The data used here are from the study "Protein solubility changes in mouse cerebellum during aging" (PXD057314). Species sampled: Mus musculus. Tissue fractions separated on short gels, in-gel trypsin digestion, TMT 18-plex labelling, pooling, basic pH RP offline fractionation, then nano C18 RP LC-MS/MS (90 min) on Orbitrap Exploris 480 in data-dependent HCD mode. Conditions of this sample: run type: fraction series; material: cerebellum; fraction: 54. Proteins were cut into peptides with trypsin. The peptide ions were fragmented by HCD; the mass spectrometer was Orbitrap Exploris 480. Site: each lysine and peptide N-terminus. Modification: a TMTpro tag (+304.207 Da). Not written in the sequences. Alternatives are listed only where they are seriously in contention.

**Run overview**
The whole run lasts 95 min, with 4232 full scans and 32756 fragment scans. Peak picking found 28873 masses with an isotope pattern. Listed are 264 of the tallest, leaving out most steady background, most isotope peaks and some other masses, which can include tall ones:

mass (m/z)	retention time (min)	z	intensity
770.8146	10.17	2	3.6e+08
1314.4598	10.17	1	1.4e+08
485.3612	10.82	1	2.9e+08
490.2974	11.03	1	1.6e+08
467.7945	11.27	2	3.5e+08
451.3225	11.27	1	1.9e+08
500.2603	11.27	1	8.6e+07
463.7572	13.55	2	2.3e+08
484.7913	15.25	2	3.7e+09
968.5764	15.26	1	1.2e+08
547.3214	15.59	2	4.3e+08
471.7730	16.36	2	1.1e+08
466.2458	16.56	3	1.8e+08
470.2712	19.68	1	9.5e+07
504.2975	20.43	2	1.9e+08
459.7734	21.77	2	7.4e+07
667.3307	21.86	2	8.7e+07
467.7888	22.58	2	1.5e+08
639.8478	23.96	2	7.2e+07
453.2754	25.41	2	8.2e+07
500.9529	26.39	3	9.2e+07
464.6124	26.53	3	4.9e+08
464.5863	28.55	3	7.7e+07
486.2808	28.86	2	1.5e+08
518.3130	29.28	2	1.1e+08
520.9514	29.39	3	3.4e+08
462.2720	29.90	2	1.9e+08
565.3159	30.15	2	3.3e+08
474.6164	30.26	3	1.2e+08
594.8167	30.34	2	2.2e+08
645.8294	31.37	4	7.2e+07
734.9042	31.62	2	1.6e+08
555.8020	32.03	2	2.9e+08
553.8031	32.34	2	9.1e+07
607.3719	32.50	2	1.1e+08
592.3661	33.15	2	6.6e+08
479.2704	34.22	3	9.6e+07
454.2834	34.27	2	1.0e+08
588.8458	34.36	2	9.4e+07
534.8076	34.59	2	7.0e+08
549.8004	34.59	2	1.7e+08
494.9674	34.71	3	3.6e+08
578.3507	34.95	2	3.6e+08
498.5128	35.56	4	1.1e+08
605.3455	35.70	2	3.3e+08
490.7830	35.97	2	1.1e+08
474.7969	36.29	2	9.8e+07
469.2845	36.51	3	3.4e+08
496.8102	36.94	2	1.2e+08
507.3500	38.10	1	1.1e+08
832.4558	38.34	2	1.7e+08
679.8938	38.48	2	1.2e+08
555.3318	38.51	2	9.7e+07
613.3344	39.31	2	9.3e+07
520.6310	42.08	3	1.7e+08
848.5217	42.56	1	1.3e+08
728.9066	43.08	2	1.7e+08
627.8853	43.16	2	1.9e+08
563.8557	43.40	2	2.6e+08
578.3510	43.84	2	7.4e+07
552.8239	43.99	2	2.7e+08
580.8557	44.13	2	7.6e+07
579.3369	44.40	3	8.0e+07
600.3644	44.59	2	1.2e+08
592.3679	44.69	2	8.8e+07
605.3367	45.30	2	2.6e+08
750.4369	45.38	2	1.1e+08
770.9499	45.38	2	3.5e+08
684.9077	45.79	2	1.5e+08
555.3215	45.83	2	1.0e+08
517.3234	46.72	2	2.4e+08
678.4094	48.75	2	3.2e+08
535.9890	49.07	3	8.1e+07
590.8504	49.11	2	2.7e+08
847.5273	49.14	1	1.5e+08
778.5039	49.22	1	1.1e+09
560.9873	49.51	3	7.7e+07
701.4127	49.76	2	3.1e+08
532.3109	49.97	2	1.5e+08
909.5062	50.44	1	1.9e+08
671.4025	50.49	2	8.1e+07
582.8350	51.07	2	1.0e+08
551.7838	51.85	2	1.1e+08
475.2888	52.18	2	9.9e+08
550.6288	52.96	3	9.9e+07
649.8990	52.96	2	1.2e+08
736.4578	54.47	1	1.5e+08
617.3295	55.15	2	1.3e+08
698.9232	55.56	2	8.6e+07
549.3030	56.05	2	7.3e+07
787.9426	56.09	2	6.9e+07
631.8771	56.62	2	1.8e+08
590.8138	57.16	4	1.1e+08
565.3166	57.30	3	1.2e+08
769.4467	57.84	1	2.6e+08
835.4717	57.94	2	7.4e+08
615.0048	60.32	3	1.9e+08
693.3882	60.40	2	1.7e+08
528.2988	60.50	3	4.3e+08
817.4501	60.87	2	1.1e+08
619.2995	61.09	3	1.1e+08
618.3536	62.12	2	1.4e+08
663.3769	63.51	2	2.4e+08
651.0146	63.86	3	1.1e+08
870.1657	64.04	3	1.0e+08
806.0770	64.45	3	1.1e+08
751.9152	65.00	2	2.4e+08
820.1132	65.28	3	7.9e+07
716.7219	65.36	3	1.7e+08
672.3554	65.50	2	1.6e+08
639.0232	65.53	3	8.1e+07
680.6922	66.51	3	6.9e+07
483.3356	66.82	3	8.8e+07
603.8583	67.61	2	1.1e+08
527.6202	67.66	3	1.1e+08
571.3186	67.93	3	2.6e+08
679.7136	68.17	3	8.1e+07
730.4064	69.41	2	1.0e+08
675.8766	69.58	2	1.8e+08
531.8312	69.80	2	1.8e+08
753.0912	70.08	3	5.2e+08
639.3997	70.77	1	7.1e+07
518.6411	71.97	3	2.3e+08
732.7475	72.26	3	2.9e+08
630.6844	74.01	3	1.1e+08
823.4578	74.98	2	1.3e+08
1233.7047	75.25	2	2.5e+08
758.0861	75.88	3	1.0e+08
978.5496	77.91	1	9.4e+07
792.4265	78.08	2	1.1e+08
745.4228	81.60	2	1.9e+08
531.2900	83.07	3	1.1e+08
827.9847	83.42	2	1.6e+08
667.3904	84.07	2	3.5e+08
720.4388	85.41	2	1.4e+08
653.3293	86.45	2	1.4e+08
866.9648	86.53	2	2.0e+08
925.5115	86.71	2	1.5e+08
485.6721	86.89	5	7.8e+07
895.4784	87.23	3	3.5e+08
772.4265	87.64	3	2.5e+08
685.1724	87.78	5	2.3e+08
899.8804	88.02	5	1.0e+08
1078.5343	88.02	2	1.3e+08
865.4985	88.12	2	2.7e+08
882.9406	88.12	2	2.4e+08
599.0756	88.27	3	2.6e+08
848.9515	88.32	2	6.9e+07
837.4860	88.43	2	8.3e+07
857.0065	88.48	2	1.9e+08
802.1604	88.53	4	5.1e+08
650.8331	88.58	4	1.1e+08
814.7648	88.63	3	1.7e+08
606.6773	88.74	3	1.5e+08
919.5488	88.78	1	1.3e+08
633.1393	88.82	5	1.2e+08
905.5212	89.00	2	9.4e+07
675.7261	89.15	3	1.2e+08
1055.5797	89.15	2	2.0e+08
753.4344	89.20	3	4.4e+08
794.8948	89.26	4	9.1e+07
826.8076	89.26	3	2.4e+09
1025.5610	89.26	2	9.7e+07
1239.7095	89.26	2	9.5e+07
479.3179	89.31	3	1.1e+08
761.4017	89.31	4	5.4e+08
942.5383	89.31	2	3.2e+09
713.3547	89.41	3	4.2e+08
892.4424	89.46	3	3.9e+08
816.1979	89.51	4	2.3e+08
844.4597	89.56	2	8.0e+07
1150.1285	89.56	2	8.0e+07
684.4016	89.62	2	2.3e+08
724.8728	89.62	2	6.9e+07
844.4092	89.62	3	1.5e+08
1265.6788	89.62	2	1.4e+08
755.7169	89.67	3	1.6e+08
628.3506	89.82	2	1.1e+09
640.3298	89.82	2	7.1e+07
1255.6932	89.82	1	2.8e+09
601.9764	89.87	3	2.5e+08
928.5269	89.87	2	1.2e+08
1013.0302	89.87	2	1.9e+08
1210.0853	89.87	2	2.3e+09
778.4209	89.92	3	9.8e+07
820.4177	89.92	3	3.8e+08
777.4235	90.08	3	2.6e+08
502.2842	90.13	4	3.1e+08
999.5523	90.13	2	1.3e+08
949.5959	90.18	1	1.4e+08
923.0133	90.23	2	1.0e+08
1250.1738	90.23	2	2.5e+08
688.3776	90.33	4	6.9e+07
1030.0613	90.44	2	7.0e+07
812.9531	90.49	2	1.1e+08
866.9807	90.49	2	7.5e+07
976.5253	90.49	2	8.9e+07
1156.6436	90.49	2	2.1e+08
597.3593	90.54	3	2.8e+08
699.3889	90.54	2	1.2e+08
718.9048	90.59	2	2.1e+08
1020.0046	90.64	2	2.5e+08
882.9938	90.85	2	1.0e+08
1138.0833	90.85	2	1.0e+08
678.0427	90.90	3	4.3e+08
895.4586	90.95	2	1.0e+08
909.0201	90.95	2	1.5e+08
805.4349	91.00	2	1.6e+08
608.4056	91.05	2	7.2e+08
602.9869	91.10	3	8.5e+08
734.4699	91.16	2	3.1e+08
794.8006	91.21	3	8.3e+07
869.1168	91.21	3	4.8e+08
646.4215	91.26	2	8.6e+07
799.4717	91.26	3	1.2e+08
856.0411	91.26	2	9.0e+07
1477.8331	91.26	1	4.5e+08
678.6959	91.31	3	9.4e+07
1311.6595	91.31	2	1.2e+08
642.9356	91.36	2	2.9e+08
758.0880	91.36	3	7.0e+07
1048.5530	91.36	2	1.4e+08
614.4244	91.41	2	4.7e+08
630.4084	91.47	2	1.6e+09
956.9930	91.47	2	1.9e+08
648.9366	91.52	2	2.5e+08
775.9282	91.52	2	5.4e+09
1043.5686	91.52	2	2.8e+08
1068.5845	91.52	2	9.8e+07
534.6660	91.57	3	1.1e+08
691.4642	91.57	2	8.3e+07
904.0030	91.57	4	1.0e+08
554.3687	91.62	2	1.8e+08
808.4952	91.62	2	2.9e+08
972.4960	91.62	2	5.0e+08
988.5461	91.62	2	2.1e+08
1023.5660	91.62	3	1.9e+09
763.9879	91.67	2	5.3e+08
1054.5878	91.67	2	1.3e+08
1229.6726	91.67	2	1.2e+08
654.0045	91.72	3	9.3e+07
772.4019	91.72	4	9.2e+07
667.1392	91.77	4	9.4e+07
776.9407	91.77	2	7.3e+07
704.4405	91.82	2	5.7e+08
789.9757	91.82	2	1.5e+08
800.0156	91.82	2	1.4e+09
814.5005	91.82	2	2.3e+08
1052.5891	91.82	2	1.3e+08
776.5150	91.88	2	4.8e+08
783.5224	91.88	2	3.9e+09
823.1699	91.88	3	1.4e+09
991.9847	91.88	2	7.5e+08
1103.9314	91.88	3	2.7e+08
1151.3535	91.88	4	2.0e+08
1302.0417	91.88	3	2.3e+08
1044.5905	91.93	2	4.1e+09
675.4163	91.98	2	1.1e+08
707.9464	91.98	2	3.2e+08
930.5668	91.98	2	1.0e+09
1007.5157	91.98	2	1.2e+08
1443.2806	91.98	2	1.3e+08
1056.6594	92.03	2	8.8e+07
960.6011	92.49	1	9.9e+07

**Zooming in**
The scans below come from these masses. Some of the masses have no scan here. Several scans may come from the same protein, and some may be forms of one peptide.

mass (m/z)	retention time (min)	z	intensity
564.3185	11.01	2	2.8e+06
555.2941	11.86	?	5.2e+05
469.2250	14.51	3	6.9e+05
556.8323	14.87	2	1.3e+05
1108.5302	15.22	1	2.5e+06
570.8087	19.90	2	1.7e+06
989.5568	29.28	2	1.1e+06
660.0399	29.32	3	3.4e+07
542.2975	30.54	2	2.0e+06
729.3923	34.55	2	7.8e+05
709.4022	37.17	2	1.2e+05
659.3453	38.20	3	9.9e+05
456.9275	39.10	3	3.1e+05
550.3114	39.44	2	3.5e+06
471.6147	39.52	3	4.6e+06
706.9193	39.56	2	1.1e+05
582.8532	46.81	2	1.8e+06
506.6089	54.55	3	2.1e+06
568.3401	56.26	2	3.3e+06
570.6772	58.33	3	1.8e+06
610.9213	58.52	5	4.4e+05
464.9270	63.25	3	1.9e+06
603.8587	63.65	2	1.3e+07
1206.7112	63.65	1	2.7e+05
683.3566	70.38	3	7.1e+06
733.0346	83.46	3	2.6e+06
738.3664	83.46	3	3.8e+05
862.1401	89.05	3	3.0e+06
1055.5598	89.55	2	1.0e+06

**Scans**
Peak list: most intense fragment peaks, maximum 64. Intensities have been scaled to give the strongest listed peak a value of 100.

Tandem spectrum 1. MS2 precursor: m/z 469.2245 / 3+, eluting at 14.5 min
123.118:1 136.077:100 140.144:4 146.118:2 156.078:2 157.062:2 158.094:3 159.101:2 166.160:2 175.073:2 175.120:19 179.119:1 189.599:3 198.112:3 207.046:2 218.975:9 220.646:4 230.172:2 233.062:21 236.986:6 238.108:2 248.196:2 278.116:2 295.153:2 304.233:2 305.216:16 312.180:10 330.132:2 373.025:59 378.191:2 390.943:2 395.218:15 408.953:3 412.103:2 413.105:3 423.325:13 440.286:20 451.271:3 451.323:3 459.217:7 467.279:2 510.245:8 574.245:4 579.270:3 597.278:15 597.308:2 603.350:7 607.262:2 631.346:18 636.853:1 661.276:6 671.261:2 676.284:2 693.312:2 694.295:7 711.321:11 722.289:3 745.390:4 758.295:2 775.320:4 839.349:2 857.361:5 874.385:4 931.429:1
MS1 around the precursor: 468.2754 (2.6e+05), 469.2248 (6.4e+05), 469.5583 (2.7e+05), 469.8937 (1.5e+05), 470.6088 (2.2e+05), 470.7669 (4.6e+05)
Candidates, best first:
1. YYNSDM[Oxidation]HR (secure, 99%)
Fragment matches: y1 at 175.120 | y2 at 312.180 | y3 at 459.217 | y4 at 574.245 | y5 at 661.276 | y6 at 775.320 | b2 at 631.346 | b3 at 745.390 | y1-NH3 at 158.094 | y2-NH3 at 295.153 | y3-CH4SO at 395.218 | y4-CH4SO at 510.245 | y5-CH4SO at 597.278 | y6-CH4SO at 711.321 | y6-NH3 at 758.295 | y7-CH4SO at 874.385 | a1 at 440.286 | a2 at 603.350 | internal YN at 278.116 | Y immonium at 136.077 | whole tag at 305.216

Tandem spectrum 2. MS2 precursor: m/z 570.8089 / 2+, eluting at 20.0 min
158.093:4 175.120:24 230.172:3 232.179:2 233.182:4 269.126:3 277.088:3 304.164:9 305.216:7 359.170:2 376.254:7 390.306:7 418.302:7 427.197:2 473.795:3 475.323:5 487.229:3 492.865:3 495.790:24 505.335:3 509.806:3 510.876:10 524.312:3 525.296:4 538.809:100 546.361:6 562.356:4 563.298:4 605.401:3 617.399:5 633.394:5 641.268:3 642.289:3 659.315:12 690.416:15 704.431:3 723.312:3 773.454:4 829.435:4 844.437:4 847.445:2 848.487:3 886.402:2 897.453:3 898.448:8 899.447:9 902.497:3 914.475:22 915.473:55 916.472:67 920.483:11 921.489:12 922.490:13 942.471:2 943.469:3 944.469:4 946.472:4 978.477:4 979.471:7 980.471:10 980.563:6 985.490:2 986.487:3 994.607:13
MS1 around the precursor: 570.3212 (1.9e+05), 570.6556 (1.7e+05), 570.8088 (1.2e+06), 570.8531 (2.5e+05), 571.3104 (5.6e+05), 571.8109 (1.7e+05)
Candidates, best first:
1. ISGAGM[Oxidation]ER (probable, 90%)
Fragment matches: y1 at 175.120 | y2 at 304.164 | y7 at 723.312 | b1 at 418.302 | b2 at 505.335 | b3 at 562.356 | b4 at 633.394 | b5 at 690.416 | y1-NH3 at 158.093 | y7-CH4SO at 659.315 | b6-CH4SO at 773.454 | b7-CH4SO at 902.497 | a1 at 390.306 | a4 at 605.401 | precursor-CH4SO++ at 538.809 | whole tag at 305.216

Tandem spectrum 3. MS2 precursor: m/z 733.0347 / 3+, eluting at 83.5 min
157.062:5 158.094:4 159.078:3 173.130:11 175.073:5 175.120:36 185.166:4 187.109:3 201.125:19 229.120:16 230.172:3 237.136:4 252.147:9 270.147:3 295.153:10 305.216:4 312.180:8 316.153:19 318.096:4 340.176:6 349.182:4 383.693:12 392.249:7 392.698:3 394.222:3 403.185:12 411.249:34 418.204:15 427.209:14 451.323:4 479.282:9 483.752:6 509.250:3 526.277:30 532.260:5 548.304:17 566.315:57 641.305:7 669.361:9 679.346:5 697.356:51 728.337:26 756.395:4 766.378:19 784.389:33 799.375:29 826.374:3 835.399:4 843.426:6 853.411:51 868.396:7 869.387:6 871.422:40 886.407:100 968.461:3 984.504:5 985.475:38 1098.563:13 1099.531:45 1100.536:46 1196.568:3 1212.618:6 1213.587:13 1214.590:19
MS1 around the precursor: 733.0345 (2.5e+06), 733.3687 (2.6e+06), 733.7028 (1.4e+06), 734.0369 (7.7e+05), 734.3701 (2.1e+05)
Candidates, best first:
1. SSSMSSIDLVSASDDVHR (secure, 99%)
Fragment matches: y1 at 175.120 | y2 at 312.180 | y3 at 411.249 | y4 at 526.277 | y5 at 641.305 | y6 at 728.337 | y7 at 799.375 | y8 at 886.407 | y9 at 985.475 | y10 at 1098.563 | y11 at 1213.587 | b1 at 392.249 | b2 at 479.282 | b3 at 566.315 | b4 at 697.356 | b5 at 784.389 | b6 at 871.422 | b7 at 984.504 | b8 at 1099.531 | b9 at 1212.618 | y1-NH3 at 158.094 | y2-NH3 at 295.153 | y3-NH3 at 394.222 | y4-NH3 at 509.250 | y8-H2O at 868.396 | y8-NH3 at 869.387 | y11-NH3 at 1196.568 | b3-H2O at 548.304 | b4-H2O at 679.346 | b5-H2O at 766.378 | b6-H2O at 853.411 | a4 at 669.361 | a5 at 756.395 | a6 at 843.426 | internal SS-H2O at 157.062 | internal SA at 159.078 | internal SI-CO at 173.130 | internal SS at 175.073 | internal VS at 187.109 | internal SI at 201.125 | internal ID at 229.120 | internal VH at 237.136 | internal SID at 316.153 | internal SDD at 318.096 | internal SSID at 403.185 | whole tag at 305.216 | b8 isotope at 1100.536

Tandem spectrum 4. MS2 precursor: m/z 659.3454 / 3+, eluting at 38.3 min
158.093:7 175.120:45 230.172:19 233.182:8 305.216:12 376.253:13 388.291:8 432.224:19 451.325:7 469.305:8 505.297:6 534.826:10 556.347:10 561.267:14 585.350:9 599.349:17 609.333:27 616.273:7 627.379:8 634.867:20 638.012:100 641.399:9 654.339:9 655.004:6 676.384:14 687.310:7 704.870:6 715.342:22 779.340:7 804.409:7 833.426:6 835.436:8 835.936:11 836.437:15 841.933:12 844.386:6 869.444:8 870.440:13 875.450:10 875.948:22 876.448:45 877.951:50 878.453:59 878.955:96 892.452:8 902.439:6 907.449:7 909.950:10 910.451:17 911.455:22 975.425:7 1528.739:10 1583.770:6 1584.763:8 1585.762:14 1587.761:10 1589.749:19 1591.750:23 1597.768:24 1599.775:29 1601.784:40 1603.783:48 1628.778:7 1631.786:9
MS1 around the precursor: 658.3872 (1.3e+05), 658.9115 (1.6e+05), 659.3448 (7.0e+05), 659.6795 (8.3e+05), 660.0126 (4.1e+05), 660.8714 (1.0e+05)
Candidates, best first:
1. AEKMEAM[Oxidation]EQER (secure, 99%)
Fragment matches: y1 at 175.120 | y3 at 432.224 | y4 at 561.267 | y6 at 779.340 | b1 at 376.253 | b2 at 505.297 | b3++ at 469.305 | b4++ at 534.826 | b5++ at 599.349 | b6++ at 634.867 | y1-NH3 at 158.093 | y6-CH4SO at 715.342 | y7-CH4SO at 844.386 | y8-CH4SO at 975.425 | b10-H2O++ at 892.452 | precursor-CH4SO+++ at 638.012 | whole tag at 305.216

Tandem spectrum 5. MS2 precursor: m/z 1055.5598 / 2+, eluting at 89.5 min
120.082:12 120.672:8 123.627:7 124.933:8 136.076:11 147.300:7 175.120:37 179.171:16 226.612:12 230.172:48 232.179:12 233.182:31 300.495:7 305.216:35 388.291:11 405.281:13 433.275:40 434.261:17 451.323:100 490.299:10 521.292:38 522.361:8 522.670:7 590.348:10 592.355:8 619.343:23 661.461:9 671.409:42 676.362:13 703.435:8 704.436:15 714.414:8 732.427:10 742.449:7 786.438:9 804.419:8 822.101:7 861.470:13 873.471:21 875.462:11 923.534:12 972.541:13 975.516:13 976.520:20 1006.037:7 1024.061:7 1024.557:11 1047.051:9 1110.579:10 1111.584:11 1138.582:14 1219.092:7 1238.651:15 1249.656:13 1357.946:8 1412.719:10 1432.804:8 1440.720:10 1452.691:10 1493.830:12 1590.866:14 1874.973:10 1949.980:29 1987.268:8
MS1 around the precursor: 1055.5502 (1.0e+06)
Candidates, best first:
1. QGELENYVSDGYK (secure, 99%)
Fragment matches: y1 at 451.323 | y3 at 671.409 | y4 at 786.438 | y5 at 873.471 | y6 at 972.541 | y8 at 1249.656 | b1 at 433.275 | b2 at 490.299 | b3 at 619.343 | b4 at 732.427 | b5 at 861.470 | b6 at 975.516 | b7 at 1138.582 | b4-H2O at 714.414 | a1 at 405.281 | a4 at 704.436 | a7 at 1110.579 | precursor-NH3++ at 1047.051 | Y immonium at 136.076 | whole tag at 305.216 | a7 isotope at 1111.584

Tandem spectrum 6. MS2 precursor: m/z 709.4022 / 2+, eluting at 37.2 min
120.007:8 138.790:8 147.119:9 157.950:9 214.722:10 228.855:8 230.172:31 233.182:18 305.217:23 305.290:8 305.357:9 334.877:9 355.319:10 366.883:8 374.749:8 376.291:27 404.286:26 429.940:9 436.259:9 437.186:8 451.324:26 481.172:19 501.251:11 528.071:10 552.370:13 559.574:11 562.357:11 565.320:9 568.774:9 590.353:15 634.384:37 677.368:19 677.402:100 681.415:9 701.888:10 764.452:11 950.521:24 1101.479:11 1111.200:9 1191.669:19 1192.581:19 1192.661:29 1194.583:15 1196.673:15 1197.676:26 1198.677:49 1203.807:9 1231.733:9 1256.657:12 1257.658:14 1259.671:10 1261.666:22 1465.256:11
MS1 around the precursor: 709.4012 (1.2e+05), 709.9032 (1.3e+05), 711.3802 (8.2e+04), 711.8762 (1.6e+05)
Candidates, best first:
1. VGEM[Oxidation]ETK (favoured, 65%)
Fragment matches: y1 at 451.324 | y2 at 552.370 | y3 at 681.415 | b1 at 404.286 | b3 at 590.353 | y4-CH4SO at 764.452 | y6-CH4SO at 950.521 | a1 at 376.291 | a3 at 562.357 | precursor-CH4SO++ at 677.402 | whole tag at 305.217

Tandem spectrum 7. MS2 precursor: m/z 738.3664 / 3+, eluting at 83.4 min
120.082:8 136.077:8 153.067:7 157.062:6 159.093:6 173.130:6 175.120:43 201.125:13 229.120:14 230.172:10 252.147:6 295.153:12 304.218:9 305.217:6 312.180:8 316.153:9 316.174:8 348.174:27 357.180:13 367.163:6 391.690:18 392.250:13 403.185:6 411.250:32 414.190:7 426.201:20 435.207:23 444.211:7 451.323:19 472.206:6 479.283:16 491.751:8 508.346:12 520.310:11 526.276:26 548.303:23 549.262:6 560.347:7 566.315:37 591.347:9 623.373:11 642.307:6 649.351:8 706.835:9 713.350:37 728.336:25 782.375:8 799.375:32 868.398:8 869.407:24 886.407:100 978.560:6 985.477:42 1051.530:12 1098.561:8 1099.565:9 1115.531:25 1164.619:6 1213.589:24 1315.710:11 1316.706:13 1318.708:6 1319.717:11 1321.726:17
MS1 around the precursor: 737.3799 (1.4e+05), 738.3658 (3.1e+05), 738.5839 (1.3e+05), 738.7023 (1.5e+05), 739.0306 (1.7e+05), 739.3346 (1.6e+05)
Relative to scan 3, this peptide measures about 16.00 Da heavier. The peaks in common include that scan's y3, y4, y6, y7, y8, y9, y10 and y11. Shifted by that mass: scan 3's b4 to 713.350, b8 to 1115.531.
Candidates, best first:
1. SSSM[Oxidation]SSIDLVSASDDVHR (secure, 99%)
Fragment matches: y1 at 175.120 | y2 at 312.180 | y3 at 411.250 | y4 at 526.276 | y6 at 728.336 | y7 at 799.375 | y8 at 886.407 | y9 at 985.477 | y10 at 1098.561 | y11 at 1213.589 | b1 at 392.250 | b2 at 479.283 | b3 at 566.315 | b4 at 713.350 | b8 at 1115.531 | y2-NH3 at 295.153 | y8-H2O at 868.398 | b3-H2O at 548.303 | b4-CH4SO at 649.351 | b5-H2O at 782.375 | b6-H2O at 869.407 | b8-CH4SO at 1051.530 | b9-CH4SO at 1164.619 | internal SI-CO at 173.130 | internal SI at 201.125 | internal ID at 229.120 | internal SID at 316.153 | internal SSID at 403.185 | whole tag at 305.217 | y10 isotope at 1099.565

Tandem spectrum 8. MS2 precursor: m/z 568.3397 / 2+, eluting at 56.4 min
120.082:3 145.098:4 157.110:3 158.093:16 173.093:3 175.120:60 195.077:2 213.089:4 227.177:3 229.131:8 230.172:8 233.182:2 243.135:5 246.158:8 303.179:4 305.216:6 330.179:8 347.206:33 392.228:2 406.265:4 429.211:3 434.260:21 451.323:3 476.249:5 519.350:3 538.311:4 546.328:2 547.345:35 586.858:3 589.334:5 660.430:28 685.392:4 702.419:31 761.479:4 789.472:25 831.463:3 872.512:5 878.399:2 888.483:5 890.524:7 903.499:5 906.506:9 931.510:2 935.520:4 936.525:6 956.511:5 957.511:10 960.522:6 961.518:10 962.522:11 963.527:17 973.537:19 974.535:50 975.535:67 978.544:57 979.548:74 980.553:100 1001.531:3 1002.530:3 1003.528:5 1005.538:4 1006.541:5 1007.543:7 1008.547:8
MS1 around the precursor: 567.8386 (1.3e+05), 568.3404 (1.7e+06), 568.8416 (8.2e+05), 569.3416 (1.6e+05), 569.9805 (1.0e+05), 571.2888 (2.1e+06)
Candidates, best first:
1. ELLETAR (secure, 99%)
Fragment matches: y1 at 175.120 | y2 at 246.158 | y3 at 347.206 | y4 at 476.249 | y5 at 589.334 | y6 at 702.419 | b1 at 434.260 | b2 at 547.345 | b3 at 660.430 | b4 at 789.472 | b5 at 890.524 | y1-H2O at 157.110 | y1-NH3 at 158.093 | y2-NH3 at 229.131 | y3-NH3 at 330.179 | y6-NH3 at 685.392 | b5-H2O at 872.512 | a1 at 406.265 | a2 at 519.350 | a4 at 761.479 | whole tag at 305.216

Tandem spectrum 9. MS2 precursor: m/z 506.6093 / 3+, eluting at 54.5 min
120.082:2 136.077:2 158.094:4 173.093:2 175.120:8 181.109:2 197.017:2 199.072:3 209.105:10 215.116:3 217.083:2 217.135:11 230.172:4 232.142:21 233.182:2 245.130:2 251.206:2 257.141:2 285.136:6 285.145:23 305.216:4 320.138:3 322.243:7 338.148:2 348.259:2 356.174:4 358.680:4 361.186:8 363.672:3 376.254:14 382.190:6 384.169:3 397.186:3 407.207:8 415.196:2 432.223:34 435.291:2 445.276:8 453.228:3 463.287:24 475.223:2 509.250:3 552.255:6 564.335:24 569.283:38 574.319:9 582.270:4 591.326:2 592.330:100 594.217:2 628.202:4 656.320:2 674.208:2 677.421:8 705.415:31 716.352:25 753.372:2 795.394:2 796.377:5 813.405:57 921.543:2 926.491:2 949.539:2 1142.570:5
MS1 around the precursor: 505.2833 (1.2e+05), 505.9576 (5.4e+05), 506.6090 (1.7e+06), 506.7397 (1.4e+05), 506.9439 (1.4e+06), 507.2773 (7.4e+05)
Candidates, best first:
1. ASEIPFHAEGR (secure, 99%)
Fragment matches: y1 at 175.120 | y2 at 232.142 | y3 at 361.186 | y4 at 432.223 | y5 at 569.283 | y5++ at 285.145 | y6 at 716.352 | y6++ at 358.680 | y7 at 813.405 | y7++ at 407.207 | y8 at 926.491 | y10 at 1142.570 | b1 at 376.254 | b2 at 463.287 | b3 at 592.330 | b4 at 705.415 | b6 at 949.539 | y1-NH3 at 158.094 | y2-NH3 at 215.116 | y4-NH3 at 415.196 | y5-NH3 at 552.255 | y7-H2O at 795.394 | y7-NH3 at 796.377 | b2-H2O at 445.276 | b3-H2O at 574.319 | a1 at 348.259 | a2 at 435.291 | a3 at 564.335 | a4 at 677.421 | a6 at 921.543 | internal HA-CO at 181.109 | internal SE-H2O at 199.072 | internal HA at 209.105 | internal SE at 217.083 | internal PF-CO at 217.135 | internal PF at 245.130 | internal FH-CO at 257.141 | internal FH at 285.136 | internal HAE-H2O at 320.138 | internal HAE at 338.148 | internal FHA at 356.174 | internal PFH at 382.190 | internal PFHA at 453.228 | internal PFHAE at 582.270 | F immonium at 120.082 | whole tag at 305.216

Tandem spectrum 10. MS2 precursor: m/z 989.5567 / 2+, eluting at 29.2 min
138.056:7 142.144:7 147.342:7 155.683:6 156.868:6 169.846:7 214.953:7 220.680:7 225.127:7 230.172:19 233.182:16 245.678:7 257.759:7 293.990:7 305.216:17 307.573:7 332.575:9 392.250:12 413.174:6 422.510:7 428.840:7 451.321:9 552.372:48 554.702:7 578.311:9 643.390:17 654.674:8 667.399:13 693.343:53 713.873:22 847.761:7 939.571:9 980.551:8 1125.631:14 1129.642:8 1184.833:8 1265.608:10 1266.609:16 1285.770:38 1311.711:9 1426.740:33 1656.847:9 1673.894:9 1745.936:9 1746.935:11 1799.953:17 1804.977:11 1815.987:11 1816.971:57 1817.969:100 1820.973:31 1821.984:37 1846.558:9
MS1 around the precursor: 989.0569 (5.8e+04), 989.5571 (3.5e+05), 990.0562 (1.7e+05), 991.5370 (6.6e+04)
Candidates, best first:
1. SGEDGEKDTK (secure, 99%)
Fragment matches: y1 at 451.321 | y2 at 552.372 | y3 at 667.399 | y6 at 1285.770 | y6++ at 643.390 | b1 at 392.250 | b3 at 578.311 | b4 at 693.343 | b7 at 1311.711 | b8 at 1426.740 | b8++ at 713.873 | precursor-H2O++ at 980.551 | whole tag at 305.216

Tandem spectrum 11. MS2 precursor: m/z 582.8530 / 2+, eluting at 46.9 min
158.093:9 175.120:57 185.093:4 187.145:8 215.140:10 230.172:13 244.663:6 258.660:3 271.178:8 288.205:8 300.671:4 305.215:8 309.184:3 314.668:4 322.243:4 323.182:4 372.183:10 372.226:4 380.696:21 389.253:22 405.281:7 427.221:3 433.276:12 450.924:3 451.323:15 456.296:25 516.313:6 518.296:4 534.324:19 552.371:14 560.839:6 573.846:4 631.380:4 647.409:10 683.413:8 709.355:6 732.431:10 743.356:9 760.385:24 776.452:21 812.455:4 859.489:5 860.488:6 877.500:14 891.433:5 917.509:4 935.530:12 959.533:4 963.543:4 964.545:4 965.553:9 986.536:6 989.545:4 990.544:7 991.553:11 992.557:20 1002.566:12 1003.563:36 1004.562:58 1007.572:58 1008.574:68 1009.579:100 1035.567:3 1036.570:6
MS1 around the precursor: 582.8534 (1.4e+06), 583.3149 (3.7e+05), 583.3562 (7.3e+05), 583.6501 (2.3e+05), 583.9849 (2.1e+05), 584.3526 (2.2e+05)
Candidates, best first:
1. QTLETIR (secure, 99%)
Fragment matches: y1 at 175.120 | y2 at 288.205 | y3 at 389.253 | y4 at 518.296 | y5 at 631.380 | y6 at 732.431 | b1 at 433.276 | b2 at 534.324 | b3 at 647.409 | b4 at 776.452 | b5 at 877.500 | y1-NH3 at 158.093 | y2-NH3 at 271.178 | y3-NH3 at 372.226 | b2-H2O at 516.313 | b5-H2O at 859.489 | a1 at 405.281 | precursor-H2O++ at 573.846 | whole tag at 305.215

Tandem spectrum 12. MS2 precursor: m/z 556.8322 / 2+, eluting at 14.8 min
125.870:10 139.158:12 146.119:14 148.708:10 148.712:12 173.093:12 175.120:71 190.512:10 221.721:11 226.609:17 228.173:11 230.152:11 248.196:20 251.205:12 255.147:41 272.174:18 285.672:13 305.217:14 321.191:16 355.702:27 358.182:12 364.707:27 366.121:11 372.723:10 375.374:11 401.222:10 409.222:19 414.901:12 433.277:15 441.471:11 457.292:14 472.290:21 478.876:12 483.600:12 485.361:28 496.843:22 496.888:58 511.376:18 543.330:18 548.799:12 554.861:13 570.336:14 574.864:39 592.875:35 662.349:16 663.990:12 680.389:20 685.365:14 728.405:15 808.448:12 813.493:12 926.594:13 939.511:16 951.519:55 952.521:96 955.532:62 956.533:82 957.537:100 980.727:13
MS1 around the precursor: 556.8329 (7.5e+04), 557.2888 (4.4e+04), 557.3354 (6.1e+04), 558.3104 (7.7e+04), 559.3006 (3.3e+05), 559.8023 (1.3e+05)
Candidates, best first:
1. QHASLPR (secure, 99%)
Fragment matches: y1 at 175.120 | y2 at 272.174 | y4 at 472.290 | y5 at 543.330 | y6 at 680.389 | b1 at 433.277 | b2 at 570.336 | b4 at 728.405 | b4++ at 364.707 | y2-NH3 at 255.147 | b4-H2O++ at 355.702 | internal HASL at 409.222 | whole tag at 305.217

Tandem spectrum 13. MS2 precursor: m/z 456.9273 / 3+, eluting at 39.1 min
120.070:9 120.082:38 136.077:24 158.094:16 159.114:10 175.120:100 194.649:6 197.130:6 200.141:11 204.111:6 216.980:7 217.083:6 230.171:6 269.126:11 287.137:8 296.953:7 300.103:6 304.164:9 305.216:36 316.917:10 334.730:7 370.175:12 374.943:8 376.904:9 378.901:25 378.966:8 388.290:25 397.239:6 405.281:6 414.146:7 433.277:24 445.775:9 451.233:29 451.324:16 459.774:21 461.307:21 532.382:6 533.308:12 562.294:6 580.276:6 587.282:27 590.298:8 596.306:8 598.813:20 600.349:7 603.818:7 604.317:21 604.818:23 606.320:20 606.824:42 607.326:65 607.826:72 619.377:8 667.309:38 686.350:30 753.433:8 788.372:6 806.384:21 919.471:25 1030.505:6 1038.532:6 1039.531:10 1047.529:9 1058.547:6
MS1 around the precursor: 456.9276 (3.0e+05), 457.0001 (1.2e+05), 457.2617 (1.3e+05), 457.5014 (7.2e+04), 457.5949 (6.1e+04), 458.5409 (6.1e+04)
Candidates, best first:
1. QLRSEFER (secure, 99%)
Fragment matches: y1 at 175.120 | y2 at 304.164 | y3 at 451.233 | y4 at 580.276 | y5 at 667.309 | b1 at 433.277 | b5++ at 459.774 | b6++ at 533.308 | y1-NH3 at 158.094 | y2-NH3 at 287.137 | y6-NH3 at 806.384 | y7-NH3 at 919.471 | a1 at 405.281 | F immonium at 120.082 | whole tag at 305.216

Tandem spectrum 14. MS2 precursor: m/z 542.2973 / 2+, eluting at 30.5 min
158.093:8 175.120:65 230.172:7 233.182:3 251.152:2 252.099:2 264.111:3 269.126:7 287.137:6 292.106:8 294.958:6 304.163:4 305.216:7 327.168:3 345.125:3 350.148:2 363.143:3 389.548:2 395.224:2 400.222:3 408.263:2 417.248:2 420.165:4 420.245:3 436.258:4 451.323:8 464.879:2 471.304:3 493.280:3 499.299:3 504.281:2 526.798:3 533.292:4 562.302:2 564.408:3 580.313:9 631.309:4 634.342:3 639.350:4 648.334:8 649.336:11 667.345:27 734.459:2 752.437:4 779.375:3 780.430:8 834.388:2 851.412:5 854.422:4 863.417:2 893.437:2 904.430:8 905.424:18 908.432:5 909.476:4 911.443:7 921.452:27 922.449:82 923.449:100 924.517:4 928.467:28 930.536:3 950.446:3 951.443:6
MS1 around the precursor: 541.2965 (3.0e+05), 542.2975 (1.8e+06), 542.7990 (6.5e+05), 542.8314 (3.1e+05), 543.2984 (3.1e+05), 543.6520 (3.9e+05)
Candidates, best first:
1. MGSSIER (probable, 90%)
2. MGSSLER (outside chance, 10%)
These differ only by I and L, which have the same mass.
Fragment matches (top candidate): y1 at 175.120 | y2 at 304.163 | y3 at 417.248 | y4 at 504.281 | y6 at 648.334 | b1 at 436.258 | b2 at 493.280 | b3 at 580.313 | b4 at 667.345 | b5 at 780.430 | b6 at 909.476 | y1-NH3 at 158.093 | y2-NH3 at 287.137 | y3-NH3 at 400.222 | y6-NH3 at 631.309 | b3-H2O at 562.302 | b4-H2O at 649.336 | a1 at 408.263 | a4 at 639.350 | a5 at 752.437 | precursor-H2O++ at 533.292 | whole tag at 305.216

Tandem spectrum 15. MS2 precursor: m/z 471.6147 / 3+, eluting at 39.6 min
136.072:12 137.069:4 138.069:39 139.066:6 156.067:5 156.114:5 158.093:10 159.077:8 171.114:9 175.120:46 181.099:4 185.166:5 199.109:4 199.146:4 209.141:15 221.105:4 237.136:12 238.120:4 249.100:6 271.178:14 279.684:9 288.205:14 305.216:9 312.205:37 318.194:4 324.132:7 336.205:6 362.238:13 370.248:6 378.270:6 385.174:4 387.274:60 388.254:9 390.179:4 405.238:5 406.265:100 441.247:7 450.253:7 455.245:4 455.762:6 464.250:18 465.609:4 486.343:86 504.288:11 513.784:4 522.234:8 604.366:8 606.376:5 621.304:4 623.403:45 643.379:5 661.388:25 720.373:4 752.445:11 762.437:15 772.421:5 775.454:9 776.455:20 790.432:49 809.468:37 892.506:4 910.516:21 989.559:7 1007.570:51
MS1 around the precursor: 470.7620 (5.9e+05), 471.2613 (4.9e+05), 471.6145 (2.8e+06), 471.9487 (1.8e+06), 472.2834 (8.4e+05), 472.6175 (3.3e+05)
Candidates, best first:
1. TPTGEHVVLR (secure, 99%)
Fragment matches: y1 at 175.120 | y2 at 288.205 | y3 at 387.274 | y4 at 486.343 | y5 at 623.403 | y5++ at 312.205 | y6 at 752.445 | y7 at 809.468 | y7++ at 405.238 | y8 at 910.516 | y8++ at 455.762 | y9 at 1007.570 | y9++ at 504.288 | b1 at 406.265 | b3 at 604.366 | b4 at 661.388 | b5 at 790.432 | b6++ at 464.250 | b7++ at 513.784 | y1-NH3 at 158.093 | y2-NH3 at 271.178 | y3-NH3 at 370.248 | y5-NH3 at 606.376 | y8-H2O at 892.506 | y9-H2O at 989.559 | b4-H2O at 643.379 | b5-H2O at 772.421 | b6-H2O++ at 455.245 | a1 at 378.270 | a5 at 762.437 | precursor-H2O+++ at 465.609 | internal TG at 159.077 | internal PT-CO at 171.114 | internal PT-H2O at 181.099 | internal PT at 199.109 | internal VV at 199.146 | internal HV-CO at 209.141 | internal HV at 237.136 | internal GEH at 324.132 | internal HVV at 336.205 | internal PTGE at 385.174 | internal PTGEH at 522.234 | internal PTGEHV at 621.304 | whole tag at 305.216

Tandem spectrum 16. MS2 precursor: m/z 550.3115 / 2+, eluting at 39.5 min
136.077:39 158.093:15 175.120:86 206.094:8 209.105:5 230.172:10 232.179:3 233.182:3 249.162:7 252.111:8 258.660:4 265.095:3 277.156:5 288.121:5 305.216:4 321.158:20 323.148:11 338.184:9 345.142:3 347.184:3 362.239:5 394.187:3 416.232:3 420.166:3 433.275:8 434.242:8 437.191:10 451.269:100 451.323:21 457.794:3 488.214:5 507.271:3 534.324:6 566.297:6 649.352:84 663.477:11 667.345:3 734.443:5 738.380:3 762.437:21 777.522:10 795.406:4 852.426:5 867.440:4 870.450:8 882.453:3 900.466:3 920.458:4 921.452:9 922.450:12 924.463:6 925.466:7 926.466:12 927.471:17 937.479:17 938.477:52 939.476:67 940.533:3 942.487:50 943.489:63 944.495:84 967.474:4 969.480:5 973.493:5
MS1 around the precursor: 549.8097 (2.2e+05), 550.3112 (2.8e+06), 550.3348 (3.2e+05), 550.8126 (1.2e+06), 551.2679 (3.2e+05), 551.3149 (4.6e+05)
Candidates, best first:
1. GATDLYR (secure, 99%)
Fragment matches: y1 at 175.120 | y2 at 338.184 | y3 at 451.269 | y4 at 566.297 | y5 at 667.345 | y6 at 738.380 | b1 at 362.239 | b2 at 433.275 | b3 at 534.324 | b4 at 649.352 | b5 at 762.437 | y1-NH3 at 158.093 | y2-NH3 at 321.158 | y3-NH3 at 434.242 | a5 at 734.443 | internal LY-CO at 249.162 | internal LY at 277.156 | internal ATD at 288.121 | Y immonium at 136.077 | whole tag at 305.216

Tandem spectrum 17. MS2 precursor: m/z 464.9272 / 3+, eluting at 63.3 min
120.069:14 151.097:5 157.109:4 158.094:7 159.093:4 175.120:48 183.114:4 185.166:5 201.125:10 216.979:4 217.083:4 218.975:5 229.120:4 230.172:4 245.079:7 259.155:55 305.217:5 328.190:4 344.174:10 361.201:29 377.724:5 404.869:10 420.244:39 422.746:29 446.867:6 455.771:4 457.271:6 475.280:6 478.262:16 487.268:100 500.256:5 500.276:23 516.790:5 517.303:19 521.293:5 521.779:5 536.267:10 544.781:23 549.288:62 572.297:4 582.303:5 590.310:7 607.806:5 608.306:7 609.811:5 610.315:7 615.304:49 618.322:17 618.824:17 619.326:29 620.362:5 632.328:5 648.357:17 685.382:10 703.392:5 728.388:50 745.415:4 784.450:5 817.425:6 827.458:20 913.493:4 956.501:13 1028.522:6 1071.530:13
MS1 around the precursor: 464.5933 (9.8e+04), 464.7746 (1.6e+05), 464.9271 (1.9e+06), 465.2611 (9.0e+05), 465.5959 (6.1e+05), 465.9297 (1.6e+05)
Candidates, best first:
1. DEVVERWR (favoured, 65%)
2. DVEVERWR (outside chance, 10%)
The order of two neighbouring residues is in doubt.
Fragment matches (top candidate): y1 at 175.120 | y2 at 361.201 | y3 at 517.303 | y3++ at 259.155 | y5 at 745.415 | y6++ at 422.746 | y7++ at 487.268 | b1 at 420.244 | b2 at 549.288 | b3 at 648.357 | b6++ at 516.790 | y1-H2O at 157.109 | y1-NH3 at 158.094 | y2-NH3 at 344.174 | y3-NH3 at 500.276 | y5-NH3 at 728.388 | y6-NH3 at 827.458 | y7-NH3 at 956.501 | y7-H2O++ at 478.262 | a2 at 521.293 | a3 at 620.362 | internal EV-CO at 201.125 | internal EV at 229.120 | internal EVV at 328.190 | W immonium at 159.093 | whole tag at 305.217

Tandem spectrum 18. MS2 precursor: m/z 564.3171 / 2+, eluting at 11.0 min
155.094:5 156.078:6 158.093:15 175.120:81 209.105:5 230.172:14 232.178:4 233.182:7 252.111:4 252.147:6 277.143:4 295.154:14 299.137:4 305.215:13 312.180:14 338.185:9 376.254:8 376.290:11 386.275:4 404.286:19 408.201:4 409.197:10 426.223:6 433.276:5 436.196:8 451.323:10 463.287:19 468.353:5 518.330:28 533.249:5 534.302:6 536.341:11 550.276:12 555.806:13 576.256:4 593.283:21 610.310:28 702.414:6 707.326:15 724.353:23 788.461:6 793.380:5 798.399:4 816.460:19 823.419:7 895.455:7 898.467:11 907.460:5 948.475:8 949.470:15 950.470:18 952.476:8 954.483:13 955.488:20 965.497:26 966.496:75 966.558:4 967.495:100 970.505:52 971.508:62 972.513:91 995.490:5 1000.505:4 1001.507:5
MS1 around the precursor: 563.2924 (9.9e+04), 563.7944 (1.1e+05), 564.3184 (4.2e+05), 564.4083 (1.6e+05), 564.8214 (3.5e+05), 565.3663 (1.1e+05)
Candidates, best first:
1. VNPSNHR (probable, 90%)
Fragment matches: y1 at 175.120 | y2 at 312.180 | y3 at 426.223 | y5 at 610.310 | y6 at 724.353 | b1 at 404.286 | b2 at 518.330 | b4 at 702.414 | b5 at 816.460 | y1-NH3 at 158.093 | y2-NH3 at 295.154 | y3-NH3 at 409.197 | y5-NH3 at 593.283 | y6-NH3 at 707.326 | a1 at 376.290 | a5 at 788.461 | precursor-NH3++ at 555.806 | internal NPS at 299.137 | internal PSNH at 436.196 | whole tag at 305.215

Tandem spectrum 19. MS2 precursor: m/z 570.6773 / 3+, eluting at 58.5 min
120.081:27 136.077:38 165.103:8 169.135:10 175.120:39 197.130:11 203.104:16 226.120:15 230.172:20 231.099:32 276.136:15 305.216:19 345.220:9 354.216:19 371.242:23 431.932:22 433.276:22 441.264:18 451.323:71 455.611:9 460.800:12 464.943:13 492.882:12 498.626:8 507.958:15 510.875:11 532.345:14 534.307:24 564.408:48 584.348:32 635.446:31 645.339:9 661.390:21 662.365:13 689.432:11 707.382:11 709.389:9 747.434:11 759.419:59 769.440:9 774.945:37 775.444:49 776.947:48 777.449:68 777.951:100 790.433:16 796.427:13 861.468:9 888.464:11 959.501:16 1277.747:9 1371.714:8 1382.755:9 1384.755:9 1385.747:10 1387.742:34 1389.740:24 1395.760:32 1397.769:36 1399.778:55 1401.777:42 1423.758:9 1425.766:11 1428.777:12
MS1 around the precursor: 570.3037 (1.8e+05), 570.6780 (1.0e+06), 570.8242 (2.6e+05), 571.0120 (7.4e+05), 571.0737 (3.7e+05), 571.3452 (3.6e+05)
Candidates, best first:
1. QVEEAERLK (secure, 99%)
Fragment matches: y1 at 451.323 | y2 at 564.408 | y5++ at 460.800 | y8 at 1277.747 | b1 at 433.276 | b2 at 532.345 | b3 at 661.390 | b4 at 790.433 | b5 at 861.468 | whole tag at 305.216

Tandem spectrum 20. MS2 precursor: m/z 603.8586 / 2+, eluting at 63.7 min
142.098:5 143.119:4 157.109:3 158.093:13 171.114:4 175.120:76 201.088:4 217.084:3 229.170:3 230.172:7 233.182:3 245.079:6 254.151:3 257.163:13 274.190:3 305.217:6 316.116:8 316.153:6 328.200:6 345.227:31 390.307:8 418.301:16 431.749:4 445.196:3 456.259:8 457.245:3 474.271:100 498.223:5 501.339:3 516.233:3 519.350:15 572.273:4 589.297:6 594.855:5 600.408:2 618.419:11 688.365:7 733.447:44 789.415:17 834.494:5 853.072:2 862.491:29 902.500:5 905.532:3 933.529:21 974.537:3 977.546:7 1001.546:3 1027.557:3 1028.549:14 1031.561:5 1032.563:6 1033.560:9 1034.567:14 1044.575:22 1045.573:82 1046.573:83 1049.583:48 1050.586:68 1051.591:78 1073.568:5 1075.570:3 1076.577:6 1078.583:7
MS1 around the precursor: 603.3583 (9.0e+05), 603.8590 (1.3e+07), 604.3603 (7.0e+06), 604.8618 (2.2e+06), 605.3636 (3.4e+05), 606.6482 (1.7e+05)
Candidates, best first:
1. LTVDEAVR (secure, 99%)
Fragment matches: y1 at 175.120 | y2 at 274.190 | y3 at 345.227 | y4 at 474.271 | y5 at 589.297 | y6 at 688.365 | y7 at 789.415 | b1 at 418.301 | b2 at 519.350 | b3 at 618.419 | b4 at 733.447 | b5 at 862.491 | b6 at 933.529 | y1-H2O at 157.109 | y1-NH3 at 158.093 | y2-NH3 at 257.163 | y3-NH3 at 328.200 | y4-H2O at 456.259 | y4-NH3 at 457.245 | y5-NH3 at 572.273 | b2-H2O at 501.339 | b3-H2O at 600.408 | a1 at 390.307 | a5 at 834.494 | a6 at 905.532 | precursor-H2O++ at 594.855 | internal AV-CO at 143.119 | internal AV at 171.114 | internal EA at 201.088 | internal DE-CO at 217.084 | internal DE at 245.079 | internal DEA at 316.116 | internal TVD at 316.153 | internal TVDE at 445.196 | whole tag at 305.217

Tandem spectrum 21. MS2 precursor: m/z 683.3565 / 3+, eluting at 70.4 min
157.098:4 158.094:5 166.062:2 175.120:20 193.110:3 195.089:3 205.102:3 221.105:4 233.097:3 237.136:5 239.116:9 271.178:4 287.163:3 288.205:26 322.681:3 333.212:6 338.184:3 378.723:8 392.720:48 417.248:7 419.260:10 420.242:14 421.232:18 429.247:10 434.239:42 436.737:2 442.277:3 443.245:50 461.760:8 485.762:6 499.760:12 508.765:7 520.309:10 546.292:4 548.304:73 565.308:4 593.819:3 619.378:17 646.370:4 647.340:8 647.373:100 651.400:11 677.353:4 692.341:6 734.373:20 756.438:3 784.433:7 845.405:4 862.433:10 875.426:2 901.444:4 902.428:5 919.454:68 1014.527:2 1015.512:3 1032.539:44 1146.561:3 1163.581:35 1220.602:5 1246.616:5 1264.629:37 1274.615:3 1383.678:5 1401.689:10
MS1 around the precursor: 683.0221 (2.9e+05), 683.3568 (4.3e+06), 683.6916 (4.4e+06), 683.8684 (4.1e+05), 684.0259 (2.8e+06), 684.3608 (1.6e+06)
Candidates, best first:
1. NEVHTMLGQSTEEIR (secure, 99%)
Fragment matches: y1 at 175.120 | y2 at 288.205 | y3 at 417.248 | y4 at 546.292 | y5 at 647.340 | y6 at 734.373 | y7 at 862.433 | y8 at 919.454 | y9 at 1032.539 | y10 at 1163.581 | y11 at 1264.629 | y12 at 1401.689 | b1 at 419.260 | b2 at 548.304 | b3 at 647.373 | b4 at 784.433 | b4++ at 392.720 | b5++ at 443.245 | b6++ at 508.765 | b7++ at 565.308 | b8++ at 593.819 | y1-NH3 at 158.094 | y2-NH3 at 271.178 | y7-NH3 at 845.405 | y8-H2O at 901.444 | y8-NH3 at 902.428 | y9-H2O at 1014.527 | y9-NH3 at 1015.512 | y10-NH3 at 1146.561 | y11-H2O at 1246.616 | y12-H2O at 1383.678 | y12-H2O++ at 692.341 | b5-H2O++ at 434.239 | b6-H2O++ at 499.760 | a2 at 520.309 | a3 at 619.378 | a4 at 756.438 | precursor-H2O+++ at 677.353 | internal TM-CO at 205.102 | internal HT-H2O at 221.105 | internal TM at 233.097 | internal VH at 237.136 | internal HT at 239.116 | internal VHT at 338.184

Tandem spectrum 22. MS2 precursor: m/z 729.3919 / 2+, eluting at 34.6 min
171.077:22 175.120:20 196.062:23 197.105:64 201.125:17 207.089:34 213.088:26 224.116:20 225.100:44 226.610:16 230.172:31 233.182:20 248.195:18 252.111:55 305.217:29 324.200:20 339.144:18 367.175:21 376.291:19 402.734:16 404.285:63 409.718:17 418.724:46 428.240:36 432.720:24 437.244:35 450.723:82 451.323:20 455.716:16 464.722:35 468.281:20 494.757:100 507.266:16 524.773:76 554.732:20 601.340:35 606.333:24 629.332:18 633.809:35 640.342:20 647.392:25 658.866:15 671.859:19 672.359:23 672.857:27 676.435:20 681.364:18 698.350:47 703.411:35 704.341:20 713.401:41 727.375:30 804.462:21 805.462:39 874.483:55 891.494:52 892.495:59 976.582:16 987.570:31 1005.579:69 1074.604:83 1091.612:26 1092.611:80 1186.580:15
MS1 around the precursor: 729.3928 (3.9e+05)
Candidates, best first:
1. VNQGTSLSHNP (probable, 90%)
Fragment matches: y3 at 367.175 | b1 at 404.285 | b4 at 703.411 | b5 at 804.462 | b6 at 891.494 | b8 at 1091.612 | b10++ at 671.859 | y2-NH3 at 213.088 | b9-NH3++ at 606.333 | a1 at 376.291 | whole tag at 305.217 | b10++ isotope at 672.359 | b10++ 2nd isotope at 672.857 | b6 isotope at 892.495

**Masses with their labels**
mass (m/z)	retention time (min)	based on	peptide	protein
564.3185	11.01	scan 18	VNPSNHR	Nedd4l
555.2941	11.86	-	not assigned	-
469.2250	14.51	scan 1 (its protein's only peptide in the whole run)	YYNSDM[Oxidation]HR	Srm (rests on one peptide)
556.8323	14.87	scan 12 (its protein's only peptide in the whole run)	QHASLPR	Sdhaf1 (rests on one peptide)
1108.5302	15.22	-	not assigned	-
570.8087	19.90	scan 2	ISGAGM[Oxidation]ER	Hnrnpm
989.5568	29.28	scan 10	SGEDGEKDTK	Matr3
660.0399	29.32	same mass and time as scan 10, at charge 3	SGEDGEKDTK	Matr3
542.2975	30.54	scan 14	MGSSIER	Hnrnpm
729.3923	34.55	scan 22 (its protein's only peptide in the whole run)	VNQGTSLSHNP	Kalrn (rests on one peptide)
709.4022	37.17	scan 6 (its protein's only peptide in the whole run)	VGEM[Oxidation]ETK (uncertain)	Qki, if the peptide is right (rests on one peptide)
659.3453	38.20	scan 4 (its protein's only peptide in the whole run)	AEKMEAM[Oxidation]EQER	Rph3a (rests on one peptide)
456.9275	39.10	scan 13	QLRSEFER	Plec
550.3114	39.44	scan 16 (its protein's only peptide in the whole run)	GATDLYR	Hs2st1 (rests on one peptide)
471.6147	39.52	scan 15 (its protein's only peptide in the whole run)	TPTGEHVVLR	Foxred1 (rests on one peptide)
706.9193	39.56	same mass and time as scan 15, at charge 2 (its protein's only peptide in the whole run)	TPTGEHVVLR	Foxred1 (rests on one peptide)
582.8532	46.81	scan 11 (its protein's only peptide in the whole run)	QTLETIR	Tenm4 (rests on one peptide)
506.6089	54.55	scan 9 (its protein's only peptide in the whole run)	ASEIPFHAEGR	Protein C1orf43 homolog (Q8R092) (rests on one peptide)
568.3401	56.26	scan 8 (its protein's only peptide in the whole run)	ELLETAR	Rexo1 (or a close relative) (rests on one peptide)
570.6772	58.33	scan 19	QVEEAERLK	Plec
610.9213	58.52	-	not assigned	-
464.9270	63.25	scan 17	DEVVERWR (uncertain)	-
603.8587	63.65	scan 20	LTVDEAVR	Plec
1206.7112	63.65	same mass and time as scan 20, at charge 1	LTVDEAVR	Plec
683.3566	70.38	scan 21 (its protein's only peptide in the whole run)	NEVHTMLGQSTEEIR	Apoe (rests on one peptide)
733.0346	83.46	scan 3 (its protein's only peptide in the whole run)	SSSMSSIDLVSASDDVHR	Cert1 (rests on one peptide)
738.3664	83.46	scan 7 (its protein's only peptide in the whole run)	SSSM[Oxidation]SSIDLVSASDDVHR	Cert1 (rests on one peptide)
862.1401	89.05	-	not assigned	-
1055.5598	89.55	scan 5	QGELENYVSDGYK	Baiap2

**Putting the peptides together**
- Scans 2 and 14: 2 peptides of Heterogeneous nuclear ribonucleoprotein M (Hnrnpm, Q9D0E1). These scans cover residues 410-417 and 449-455 of its 729 residues.
- Scans 13, 19 and 20: 3 peptides of Plectin (Plec, Q9QXS1). These scans cover residues 531-538, 2255-2263 and 3220-3227 of its 4691 residues.